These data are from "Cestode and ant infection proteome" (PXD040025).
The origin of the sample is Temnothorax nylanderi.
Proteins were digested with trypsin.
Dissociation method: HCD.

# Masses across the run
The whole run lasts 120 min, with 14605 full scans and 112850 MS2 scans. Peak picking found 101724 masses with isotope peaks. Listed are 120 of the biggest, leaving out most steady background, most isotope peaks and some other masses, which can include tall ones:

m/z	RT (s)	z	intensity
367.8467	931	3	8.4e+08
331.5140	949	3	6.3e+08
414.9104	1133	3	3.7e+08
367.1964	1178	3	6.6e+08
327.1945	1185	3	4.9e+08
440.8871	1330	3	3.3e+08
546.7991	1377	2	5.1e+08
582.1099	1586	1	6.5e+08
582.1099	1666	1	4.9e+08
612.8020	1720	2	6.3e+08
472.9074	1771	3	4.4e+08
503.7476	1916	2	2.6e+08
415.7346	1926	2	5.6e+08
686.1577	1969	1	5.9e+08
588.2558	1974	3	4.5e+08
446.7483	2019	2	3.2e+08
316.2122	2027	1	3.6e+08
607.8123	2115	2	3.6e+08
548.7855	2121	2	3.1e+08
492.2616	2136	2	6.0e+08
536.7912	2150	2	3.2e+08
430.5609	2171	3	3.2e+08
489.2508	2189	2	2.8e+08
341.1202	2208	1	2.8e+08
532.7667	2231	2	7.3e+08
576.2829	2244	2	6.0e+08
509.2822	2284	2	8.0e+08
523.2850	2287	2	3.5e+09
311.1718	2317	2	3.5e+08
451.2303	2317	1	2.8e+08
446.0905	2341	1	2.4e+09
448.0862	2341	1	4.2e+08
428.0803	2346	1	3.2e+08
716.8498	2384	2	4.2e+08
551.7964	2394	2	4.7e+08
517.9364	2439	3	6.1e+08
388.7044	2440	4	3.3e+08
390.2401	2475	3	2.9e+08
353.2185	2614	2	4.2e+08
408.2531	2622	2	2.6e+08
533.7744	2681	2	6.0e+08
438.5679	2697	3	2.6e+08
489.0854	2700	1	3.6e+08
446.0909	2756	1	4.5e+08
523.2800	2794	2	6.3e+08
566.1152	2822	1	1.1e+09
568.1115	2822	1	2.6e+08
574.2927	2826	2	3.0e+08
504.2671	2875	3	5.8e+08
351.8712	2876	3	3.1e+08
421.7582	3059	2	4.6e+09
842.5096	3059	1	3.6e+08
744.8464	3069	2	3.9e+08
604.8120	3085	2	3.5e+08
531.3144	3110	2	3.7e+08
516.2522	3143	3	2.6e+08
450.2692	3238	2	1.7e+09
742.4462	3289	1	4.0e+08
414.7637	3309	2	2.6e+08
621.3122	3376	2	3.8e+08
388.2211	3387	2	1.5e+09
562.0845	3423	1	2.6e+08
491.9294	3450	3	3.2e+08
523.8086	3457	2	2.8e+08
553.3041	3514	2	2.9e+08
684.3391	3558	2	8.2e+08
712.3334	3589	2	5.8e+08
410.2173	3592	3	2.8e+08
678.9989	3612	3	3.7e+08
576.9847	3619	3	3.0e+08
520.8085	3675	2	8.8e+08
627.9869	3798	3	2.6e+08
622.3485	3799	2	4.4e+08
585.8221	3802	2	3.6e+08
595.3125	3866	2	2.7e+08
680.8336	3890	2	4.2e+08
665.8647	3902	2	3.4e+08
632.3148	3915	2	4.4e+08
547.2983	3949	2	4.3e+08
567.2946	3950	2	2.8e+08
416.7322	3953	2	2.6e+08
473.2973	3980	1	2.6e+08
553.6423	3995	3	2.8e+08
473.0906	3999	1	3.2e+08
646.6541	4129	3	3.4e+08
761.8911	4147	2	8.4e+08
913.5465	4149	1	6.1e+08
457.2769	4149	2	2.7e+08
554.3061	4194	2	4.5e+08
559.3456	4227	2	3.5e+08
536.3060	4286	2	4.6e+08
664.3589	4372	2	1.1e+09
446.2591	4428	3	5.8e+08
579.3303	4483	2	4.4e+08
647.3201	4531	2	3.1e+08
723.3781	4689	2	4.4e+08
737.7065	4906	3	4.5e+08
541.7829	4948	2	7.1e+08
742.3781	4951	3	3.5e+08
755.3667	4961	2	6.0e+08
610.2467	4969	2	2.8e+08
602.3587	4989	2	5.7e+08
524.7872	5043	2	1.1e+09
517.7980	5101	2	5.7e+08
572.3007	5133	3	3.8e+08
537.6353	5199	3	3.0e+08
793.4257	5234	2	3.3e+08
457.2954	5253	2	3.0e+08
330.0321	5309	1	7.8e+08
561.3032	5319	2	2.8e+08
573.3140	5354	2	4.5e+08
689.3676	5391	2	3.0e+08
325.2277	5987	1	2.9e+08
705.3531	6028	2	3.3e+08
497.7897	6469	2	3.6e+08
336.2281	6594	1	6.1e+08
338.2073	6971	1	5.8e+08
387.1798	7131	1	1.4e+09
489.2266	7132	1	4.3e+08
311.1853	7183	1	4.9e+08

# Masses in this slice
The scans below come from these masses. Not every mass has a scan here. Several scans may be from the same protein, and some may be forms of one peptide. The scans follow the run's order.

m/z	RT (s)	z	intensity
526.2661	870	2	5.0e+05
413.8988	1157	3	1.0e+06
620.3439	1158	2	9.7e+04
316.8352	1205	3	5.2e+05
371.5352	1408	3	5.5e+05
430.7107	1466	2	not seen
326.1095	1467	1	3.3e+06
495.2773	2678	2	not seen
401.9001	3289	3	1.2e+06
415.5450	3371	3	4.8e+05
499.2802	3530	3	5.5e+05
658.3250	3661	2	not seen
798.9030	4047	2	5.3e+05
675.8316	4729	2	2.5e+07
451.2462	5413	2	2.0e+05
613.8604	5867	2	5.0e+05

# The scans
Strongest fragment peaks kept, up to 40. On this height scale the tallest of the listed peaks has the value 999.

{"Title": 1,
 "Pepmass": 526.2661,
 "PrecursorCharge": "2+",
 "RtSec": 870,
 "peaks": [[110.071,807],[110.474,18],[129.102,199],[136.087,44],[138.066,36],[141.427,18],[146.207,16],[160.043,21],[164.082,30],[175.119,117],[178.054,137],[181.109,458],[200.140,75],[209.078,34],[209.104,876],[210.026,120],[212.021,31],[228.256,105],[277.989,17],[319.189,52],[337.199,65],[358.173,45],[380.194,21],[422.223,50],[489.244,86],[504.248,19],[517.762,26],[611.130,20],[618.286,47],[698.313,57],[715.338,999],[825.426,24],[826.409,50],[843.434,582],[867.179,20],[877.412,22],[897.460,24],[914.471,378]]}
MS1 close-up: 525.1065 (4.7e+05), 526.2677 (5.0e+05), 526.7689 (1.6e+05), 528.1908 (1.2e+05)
Assigned peaks: -
Peptide call: not identified

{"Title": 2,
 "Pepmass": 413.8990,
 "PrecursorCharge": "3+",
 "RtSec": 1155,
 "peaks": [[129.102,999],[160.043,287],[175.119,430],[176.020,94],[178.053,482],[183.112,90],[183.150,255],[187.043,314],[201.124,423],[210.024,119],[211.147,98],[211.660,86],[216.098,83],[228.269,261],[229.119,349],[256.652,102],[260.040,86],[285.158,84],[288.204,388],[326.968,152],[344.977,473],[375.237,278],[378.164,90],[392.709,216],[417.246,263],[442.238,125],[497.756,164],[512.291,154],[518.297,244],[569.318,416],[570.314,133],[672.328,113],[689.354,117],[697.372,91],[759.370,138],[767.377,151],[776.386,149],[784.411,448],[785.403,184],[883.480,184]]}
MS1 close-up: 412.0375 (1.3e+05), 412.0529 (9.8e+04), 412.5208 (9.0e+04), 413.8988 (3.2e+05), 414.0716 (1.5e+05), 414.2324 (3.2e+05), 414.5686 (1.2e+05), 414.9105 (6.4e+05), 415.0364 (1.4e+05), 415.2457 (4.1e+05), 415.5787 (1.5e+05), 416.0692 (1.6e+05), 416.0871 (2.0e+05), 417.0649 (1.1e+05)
Assigned peaks:
| m/z | ion |
|---|---|
| 175.119 | y1 |
| 211.147 | b2-NH3 |
| 256.652 | y4 2+ |
| 285.158 | y5 2+ |
| 288.204 | y2 |
| 375.237 | y3 |
| 392.709 | y7 2+ |
| 442.238 | y8 2+ |
| 497.756 | y9-H2O 2+ |
| 512.291 | y4 |
| 569.318 | y5 |
| 697.372 | y6 |
| 767.377 | y7-NH3 |
| 784.411 | y7 |
| 883.480 | y8 |
Peptide call: KVEVSQGHSIR
Confidence: 99%
Protein: Lachesin-like (LOC112461601, A0A6J1QNW7, Temnothorax curvispinosus)

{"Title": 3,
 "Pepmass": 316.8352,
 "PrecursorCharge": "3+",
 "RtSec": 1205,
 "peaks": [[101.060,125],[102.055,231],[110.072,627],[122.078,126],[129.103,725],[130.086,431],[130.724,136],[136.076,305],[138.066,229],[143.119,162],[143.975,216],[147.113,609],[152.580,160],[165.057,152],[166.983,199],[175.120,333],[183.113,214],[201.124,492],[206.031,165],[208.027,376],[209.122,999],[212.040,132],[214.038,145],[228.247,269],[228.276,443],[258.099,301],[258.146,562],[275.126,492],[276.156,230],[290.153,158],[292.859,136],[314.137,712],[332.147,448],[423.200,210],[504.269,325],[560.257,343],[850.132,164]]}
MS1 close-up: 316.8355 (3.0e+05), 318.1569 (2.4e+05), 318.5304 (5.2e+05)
Assigned peaks:
| m/z | ion |
|---|---|
| 102.055 | imm(E) |
| 110.072 | imm(H) |
| 129.103 | y1-H2O |
| 130.086 | y1-NH3 |
| 138.066 | b2 2+ |
| 147.113 | y1 |
| 258.146 | y2-H2O |
| 275.126 | b2 |
| 276.156 | y2 |
| 314.137 | b3-H2O |
| 332.147 | b3 |
| 423.200 | int. HGID |
| 504.269 | y4 |
| 560.257 | b5 |
Peptide call: HHGIDIEK
Confidence: 99%
Protein: Aspartate--tRNA ligase, cytoplasmic (LOC112454791, A0A6J1PQT6, Temnothorax curvispinosus)

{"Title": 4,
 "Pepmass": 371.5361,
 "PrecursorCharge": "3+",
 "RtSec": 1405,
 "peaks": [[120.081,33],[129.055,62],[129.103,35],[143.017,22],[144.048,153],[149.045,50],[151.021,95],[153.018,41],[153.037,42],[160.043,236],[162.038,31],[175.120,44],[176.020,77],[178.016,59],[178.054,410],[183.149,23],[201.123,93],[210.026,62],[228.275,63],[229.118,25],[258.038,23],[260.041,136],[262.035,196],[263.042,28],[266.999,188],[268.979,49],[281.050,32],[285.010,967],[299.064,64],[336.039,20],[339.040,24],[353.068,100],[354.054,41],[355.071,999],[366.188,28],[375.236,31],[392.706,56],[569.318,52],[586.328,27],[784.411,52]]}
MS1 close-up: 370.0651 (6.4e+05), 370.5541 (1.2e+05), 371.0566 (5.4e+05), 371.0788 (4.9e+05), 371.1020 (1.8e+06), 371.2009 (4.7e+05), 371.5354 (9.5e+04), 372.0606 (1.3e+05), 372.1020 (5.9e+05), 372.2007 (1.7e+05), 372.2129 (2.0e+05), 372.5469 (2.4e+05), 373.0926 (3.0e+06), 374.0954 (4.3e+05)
Assigned peaks:
| m/z | ion |
|---|---|
| 175.120 | y1 |
| 201.123 | a2 |
| 229.118 | b2 |
| 375.236 | y3 |
| 392.706 | y7 2+ |
| 569.318 | y5 |
| 784.411 | y7 |
Peptide call: VEVSQGHSIR via the M+1 peak
Confidence: 60%
Protein: Lachesin-like (LOC112461601, A0A6J1QNW7, Temnothorax curvispinosus), if the peptide is right

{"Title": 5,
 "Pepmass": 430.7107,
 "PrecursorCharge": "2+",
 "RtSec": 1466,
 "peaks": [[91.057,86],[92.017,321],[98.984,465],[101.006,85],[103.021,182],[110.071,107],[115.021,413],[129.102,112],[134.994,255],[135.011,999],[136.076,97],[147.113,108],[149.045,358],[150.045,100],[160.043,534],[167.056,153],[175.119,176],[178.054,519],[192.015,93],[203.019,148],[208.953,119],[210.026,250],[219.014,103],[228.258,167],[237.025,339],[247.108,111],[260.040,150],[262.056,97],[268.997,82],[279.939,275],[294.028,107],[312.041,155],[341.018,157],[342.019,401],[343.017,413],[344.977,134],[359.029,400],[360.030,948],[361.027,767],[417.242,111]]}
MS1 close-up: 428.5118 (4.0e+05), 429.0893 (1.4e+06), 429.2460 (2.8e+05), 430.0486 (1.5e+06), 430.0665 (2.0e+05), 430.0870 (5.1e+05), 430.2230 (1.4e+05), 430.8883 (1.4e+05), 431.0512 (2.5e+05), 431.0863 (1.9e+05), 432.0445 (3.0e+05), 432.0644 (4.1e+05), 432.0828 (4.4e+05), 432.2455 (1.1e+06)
Assigned peaks: -
Peptide call: none found

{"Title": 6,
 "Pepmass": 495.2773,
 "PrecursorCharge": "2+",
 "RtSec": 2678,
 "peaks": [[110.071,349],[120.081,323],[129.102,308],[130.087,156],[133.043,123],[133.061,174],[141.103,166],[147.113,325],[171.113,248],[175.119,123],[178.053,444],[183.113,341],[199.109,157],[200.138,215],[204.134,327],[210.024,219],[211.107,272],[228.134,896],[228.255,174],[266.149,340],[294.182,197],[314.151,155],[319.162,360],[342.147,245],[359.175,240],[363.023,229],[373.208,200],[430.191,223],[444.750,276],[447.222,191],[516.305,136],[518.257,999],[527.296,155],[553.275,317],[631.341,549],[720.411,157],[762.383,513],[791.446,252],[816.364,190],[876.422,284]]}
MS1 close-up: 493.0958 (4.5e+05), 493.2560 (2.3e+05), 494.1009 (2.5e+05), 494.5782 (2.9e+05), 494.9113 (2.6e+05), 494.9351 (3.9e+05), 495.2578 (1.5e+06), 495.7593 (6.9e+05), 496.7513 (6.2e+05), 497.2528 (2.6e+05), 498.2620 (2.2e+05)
Assigned peaks:
| m/z | ion |
|---|---|
| 120.081 | imm(F) |
| 129.102 | y1-H2O |
| 130.087 | y1-NH3 |
| 147.113 | y1 |
| 171.113 | a2 |
| 199.109 | b2 |
| 294.182 | y2 |
| 444.750 | y8 2+ |
| 720.411 | y6 |
| 791.446 | y7 |
Peptide call: TPANQAIFK
Confidence: 99%
Protein: Aspartate--tRNA ligase, cytoplasmic (LOC112454791, A0A6J1PQT6, Temnothorax curvispinosus)
Probable second peptide in the scan: LNMLAQDGK [z=2] - y2 204.134, b2 228.134, y3 319.162, b3 359.175, y4 447.222, y5 518.257, y6 631.341, y7 762.383, y8 876.422

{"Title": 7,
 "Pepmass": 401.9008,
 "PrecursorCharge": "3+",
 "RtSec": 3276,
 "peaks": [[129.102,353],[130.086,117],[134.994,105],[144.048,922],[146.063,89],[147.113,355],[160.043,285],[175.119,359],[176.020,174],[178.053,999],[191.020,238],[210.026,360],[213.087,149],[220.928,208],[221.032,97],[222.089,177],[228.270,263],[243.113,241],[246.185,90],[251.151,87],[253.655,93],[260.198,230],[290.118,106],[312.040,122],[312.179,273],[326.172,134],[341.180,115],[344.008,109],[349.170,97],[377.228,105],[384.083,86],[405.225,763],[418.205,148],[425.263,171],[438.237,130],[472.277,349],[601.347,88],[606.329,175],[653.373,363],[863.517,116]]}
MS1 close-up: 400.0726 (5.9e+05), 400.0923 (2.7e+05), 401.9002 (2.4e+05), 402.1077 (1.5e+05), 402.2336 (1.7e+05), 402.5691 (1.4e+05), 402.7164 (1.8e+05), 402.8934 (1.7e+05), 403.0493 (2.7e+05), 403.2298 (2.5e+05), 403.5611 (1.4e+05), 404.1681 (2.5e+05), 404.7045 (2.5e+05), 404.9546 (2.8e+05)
Assigned peaks:
| m/z | ion |
|---|---|
| 175.119 | y1 |
| 312.179 | y2 |
| 341.180 | b3 |
| 425.263 | y3 |
| 438.237 | b4 |
| 653.373 | y5 |
| 863.517 | y7 |
Peptide call: KPDPIDLIHR
Confidence: 99%
Protein: Lachesin-like (LOC112461601, A0A6J1QNW7, Temnothorax curvispinosus)

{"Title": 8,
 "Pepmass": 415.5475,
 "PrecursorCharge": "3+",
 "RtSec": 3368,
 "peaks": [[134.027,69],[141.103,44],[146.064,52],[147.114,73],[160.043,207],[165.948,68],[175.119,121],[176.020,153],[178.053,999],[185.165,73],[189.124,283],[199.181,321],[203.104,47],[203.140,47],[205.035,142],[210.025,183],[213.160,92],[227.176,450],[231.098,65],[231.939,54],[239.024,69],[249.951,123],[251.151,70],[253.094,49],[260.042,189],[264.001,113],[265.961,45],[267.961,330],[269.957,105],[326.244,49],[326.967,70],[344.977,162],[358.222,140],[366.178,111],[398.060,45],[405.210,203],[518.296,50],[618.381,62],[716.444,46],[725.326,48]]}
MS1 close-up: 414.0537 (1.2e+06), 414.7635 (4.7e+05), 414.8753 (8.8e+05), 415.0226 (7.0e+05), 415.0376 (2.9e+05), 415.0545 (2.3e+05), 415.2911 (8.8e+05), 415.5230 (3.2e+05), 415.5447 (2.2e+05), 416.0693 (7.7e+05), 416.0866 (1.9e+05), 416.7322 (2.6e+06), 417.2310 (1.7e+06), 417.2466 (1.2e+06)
Assigned peaks:
| m/z | ion |
|---|---|
| 175.119 | y1 |
| 251.151 | b2 |
| 366.178 | b3 |
| 405.210 | y3 |
| 518.296 | y4 |
| 725.326 | b6 |
Peptide call: IHDPDFLTER via the M+2 peak
Confidence: 75%
Protein: Aspartate--tRNA ligase, cytoplasmic (LOC112454791, A0A6J1PQT6, Temnothorax curvispinosus), if the peptide is right

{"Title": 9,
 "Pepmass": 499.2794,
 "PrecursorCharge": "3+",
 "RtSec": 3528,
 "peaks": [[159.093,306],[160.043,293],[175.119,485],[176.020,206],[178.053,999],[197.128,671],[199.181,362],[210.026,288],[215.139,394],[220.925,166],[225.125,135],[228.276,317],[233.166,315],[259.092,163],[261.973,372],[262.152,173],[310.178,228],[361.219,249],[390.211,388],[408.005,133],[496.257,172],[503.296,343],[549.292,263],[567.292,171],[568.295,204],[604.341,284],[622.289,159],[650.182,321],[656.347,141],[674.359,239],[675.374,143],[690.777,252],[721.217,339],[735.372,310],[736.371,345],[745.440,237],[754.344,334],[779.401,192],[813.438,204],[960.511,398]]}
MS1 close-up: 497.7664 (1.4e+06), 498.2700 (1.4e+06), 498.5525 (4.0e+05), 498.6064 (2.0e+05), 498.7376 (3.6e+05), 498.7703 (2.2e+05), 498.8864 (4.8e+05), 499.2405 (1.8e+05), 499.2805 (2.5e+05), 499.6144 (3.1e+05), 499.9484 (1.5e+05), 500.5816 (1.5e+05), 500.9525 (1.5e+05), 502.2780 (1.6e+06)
Assigned peaks:
| m/z | ion |
|---|---|
| 175.119 | y1 |
| 199.181 | a2 |
| 390.211 | y3 |
| 503.296 | y4 |
| 549.292 | y10 2+ |
| 604.341 | y5 |
| 779.401 | b8 |
| 960.511 | y9 |
Peptide call: LLTAHGADLTITNR
Confidence: 98%
Protein: 26S proteasome non-ATPase regulatory subunit 10-like (LOC112457451, A0A6J1Q496, Temnothorax curvispinosus)

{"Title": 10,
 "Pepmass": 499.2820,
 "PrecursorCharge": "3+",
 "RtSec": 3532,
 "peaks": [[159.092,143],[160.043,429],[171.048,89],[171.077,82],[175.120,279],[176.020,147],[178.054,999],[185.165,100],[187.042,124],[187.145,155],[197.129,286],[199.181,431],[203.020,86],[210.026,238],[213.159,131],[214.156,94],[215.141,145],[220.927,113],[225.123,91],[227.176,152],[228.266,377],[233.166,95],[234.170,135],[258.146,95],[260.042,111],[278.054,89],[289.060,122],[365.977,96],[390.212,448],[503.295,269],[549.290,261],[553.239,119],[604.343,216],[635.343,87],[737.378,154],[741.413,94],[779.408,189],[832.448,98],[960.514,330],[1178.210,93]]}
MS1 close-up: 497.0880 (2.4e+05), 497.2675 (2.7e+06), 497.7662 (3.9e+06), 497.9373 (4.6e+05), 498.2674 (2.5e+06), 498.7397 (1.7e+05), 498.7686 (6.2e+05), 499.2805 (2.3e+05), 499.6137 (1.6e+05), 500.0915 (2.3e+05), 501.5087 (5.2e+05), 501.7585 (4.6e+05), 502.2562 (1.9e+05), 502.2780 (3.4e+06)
Same precursor as scan 9 and at about the same time. The peaks in common include scan 9's b8, y1, y3, y4, y5, y9 and y10 2+.
Assigned peaks:
| m/z | ion |
|---|---|
| 175.120 | y1 |
| 199.181 | a2 |
| 227.176 | b2 |
| 390.212 | y3 |
| 503.295 | y4 |
| 549.290 | y10 2+ |
| 604.343 | y5 |
| 779.408 | b8 |
| 832.448 | y7 |
| 960.514 | y9 |
Peptide call: LLTAHGADLTITNR
Confidence: 99%
Protein: 26S proteasome non-ATPase regulatory subunit 10-like (LOC112457451, A0A6J1Q496, Temnothorax curvispinosus)

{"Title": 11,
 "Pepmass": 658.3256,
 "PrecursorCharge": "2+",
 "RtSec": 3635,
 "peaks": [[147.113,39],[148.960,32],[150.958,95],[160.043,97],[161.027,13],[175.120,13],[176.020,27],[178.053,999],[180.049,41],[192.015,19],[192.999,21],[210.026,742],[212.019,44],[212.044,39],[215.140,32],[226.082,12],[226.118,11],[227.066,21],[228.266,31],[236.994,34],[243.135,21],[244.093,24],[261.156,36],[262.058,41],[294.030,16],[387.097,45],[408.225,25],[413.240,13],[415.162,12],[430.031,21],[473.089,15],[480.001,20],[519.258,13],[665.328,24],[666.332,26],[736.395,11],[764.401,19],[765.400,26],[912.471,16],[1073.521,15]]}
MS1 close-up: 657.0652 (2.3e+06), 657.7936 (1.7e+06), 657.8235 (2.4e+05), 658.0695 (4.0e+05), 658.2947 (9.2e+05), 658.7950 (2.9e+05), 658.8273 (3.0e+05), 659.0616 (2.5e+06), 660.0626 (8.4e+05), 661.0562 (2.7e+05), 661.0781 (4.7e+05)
Assigned peaks:
| m/z | ion |
|---|---|
| 147.113 | y1 |
| 215.140 | a2 |
| 243.135 | b2 |
| 736.395 | y6 |
| 1073.521 | y9 |
Peptide call: LESYSPISEYK
Confidence: 90%
Protein: Lachesin-like (LOC112461601, A0A6J1QNW7, Temnothorax curvispinosus)

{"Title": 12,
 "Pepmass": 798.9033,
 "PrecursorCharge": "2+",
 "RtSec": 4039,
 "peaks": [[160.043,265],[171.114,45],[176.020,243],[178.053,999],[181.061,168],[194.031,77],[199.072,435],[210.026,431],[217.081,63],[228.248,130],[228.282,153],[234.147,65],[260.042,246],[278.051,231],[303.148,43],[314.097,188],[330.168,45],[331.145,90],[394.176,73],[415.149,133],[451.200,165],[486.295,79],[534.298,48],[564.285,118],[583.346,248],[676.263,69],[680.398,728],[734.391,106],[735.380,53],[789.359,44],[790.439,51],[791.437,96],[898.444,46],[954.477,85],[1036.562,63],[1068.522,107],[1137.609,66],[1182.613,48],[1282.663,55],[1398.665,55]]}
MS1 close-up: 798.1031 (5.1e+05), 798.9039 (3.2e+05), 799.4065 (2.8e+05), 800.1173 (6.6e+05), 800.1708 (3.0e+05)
Assigned peaks:
| m/z | ion |
|---|---|
| 171.114 | b2 |
| 303.148 | a3 |
| 330.168 | int. TDI |
| 331.145 | b3 |
| 486.295 | y4 |
| 534.298 | int. PPPEI |
| 583.346 | y5 |
| 676.263 | b6 |
| 680.398 | y6 |
| 789.359 | b7 |
| 790.439 | y7-H2O |
| 791.437 | y7-NH3 |
| 1036.562 | y9 |
| 1137.609 | y10 |
Peptide call: LGC[Carbamidomethyl]ETDIQPPPEIK
Confidence: 99%
Protein: Lachesin-like (LOC112461601, A0A6J1QNW7, Temnothorax curvispinosus)

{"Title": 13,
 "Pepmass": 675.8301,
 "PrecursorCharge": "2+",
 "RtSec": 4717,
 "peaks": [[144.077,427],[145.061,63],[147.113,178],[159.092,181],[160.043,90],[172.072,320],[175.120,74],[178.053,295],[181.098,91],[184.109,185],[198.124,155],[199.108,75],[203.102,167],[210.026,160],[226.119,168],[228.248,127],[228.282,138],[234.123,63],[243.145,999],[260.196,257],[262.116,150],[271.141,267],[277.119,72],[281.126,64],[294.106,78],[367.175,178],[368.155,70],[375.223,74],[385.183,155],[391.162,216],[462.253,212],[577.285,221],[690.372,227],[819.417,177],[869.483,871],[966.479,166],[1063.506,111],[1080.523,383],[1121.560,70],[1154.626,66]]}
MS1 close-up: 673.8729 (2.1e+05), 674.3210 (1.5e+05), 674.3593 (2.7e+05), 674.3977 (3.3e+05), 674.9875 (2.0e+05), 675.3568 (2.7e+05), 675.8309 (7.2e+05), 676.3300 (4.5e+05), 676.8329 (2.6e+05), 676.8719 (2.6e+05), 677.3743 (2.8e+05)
Assigned peaks: -
Peptide call: unassigned

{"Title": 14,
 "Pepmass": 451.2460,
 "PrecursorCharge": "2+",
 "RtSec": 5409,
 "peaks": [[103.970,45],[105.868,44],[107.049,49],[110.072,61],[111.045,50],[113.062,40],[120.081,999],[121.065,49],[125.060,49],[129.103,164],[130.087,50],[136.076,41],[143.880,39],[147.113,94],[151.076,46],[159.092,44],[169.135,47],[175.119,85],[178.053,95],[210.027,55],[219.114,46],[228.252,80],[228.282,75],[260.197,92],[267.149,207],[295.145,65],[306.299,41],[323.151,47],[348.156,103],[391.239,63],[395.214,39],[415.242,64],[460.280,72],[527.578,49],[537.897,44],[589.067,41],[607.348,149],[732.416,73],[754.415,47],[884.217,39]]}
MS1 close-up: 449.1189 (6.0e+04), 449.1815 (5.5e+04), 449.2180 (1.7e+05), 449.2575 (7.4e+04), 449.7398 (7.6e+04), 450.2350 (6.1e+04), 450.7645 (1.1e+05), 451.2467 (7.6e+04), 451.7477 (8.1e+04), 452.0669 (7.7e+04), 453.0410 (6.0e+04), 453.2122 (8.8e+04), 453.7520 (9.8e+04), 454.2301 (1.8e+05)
Assigned peaks:
| m/z | ion |
|---|---|
| 120.081 | imm(F) |
| 129.103 | y1-H2O |
| 130.087 | y1-NH3 |
| 147.113 | y1 |
| 219.114 | int. FA |
| 260.197 | y2 |
| 267.149 | a2 |
| 295.145 | b2 |
| 348.156 | int. FAE |
| 460.280 | y4 |
| 607.348 | y5 |
| 754.415 | y6 |
Peptide call: FFFAELK
Confidence: 90%
Protein: Protein CREG1 (LOC112455535, A0A6J1PVC0, Temnothorax curvispinosus)

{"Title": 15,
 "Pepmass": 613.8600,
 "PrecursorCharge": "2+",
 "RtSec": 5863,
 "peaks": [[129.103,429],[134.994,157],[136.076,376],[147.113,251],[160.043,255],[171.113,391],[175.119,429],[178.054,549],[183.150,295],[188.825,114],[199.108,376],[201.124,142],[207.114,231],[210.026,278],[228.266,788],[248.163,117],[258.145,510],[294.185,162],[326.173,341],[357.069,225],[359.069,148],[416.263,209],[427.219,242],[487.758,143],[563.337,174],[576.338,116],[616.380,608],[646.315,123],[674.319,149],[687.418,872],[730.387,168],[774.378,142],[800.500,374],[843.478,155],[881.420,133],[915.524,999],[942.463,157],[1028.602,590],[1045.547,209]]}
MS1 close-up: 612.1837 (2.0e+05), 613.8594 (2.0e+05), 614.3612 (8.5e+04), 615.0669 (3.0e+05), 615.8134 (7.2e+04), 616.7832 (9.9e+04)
Assigned peaks:
| m/z | ion |
|---|---|
| 171.113 | a2 |
| 175.119 | y1 |
| 199.108 | b2 |
| 201.124 | int. SL |
| 258.145 | int. SLG |
| 294.185 | b3-H2O |
| 326.173 | int. PLD |
| 416.263 | y4 |
| 427.219 | b4 |
| 563.337 | y11 2+ |
| 616.380 | y6 |
| 687.418 | y7 |
| 800.500 | y8 |
| 915.524 | y9 |
Peptide call: TPLDLASLGLAR
Confidence: 99%
Protein: 26S proteasome non-ATPase regulatory subunit 10-like (LOC112457451, A0A6J1Q496, Temnothorax curvispinosus)

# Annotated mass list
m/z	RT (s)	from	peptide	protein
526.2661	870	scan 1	not assigned	-
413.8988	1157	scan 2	KVEVSQGHSIR	Lachesin-like (A0A6J1QNW7)
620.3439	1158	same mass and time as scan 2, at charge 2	KVEVSQGHSIR	Lachesin-like (A0A6J1QNW7)
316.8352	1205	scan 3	HHGIDIEK	Aspartate--tRNA ligase, cytoplasmic (A0A6J1PQT6)
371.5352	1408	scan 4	VEVSQGHSIR via the M+1 peak (uncertain)	Lachesin-like (A0A6J1QNW7), if the peptide is right
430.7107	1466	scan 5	not assigned	-
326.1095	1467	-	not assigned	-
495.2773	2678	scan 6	TPANQAIFK	Aspartate--tRNA ligase, cytoplasmic (A0A6J1PQT6)
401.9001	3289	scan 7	KPDPIDLIHR	Lachesin-like (A0A6J1QNW7)
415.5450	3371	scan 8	IHDPDFLTER via the M+2 peak (uncertain)	Aspartate--tRNA ligase, cytoplasmic (A0A6J1PQT6), if the peptide is right
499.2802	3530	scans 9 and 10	LLTAHGADLTITNR	26S proteasome non-ATPase regulatory subunit 10-like (A0A6J1Q496)
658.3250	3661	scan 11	LESYSPISEYK	Lachesin-like (A0A6J1QNW7)
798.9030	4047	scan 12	LGC[Carbamidomethyl]ETDIQPPPEIK	Lachesin-like (A0A6J1QNW7)
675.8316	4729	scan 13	not assigned	-
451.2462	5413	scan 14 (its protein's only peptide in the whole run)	FFFAELK	Protein CREG1 (A0A6J1PVC0) (rests on one peptide)
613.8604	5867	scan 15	TPLDLASLGLAR	26S proteasome non-ATPase regulatory subunit 10-like (A0A6J1Q496)

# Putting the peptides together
- Scans 2, 7, 11 and 12: 4 peptides of Lachesin-like (LOC112461601, A0A6J1QNW7, Temnothorax curvispinosus). These scans cover residues 142-151, 182-206 and 386-396 of its 500 residues. Scan 4 may belong here too.
- Scans 3 and 6: 2 peptides of Aspartate--tRNA ligase, cytoplasmic (LOC112454791, A0A6J1PQT6, Temnothorax curvispinosus). These scans cover residues 222-230 and 477-484 of its 534 residues. Scan 8 may belong here too.
- Scans 9, 10 and 15: 2 peptides of 26S proteasome non-ATPase regulatory subunit 10-like (LOC112457451, A0A6J1Q496, Temnothorax curvispinosus). These scans cover residues 190-203 and 207-218 of its 230 residues.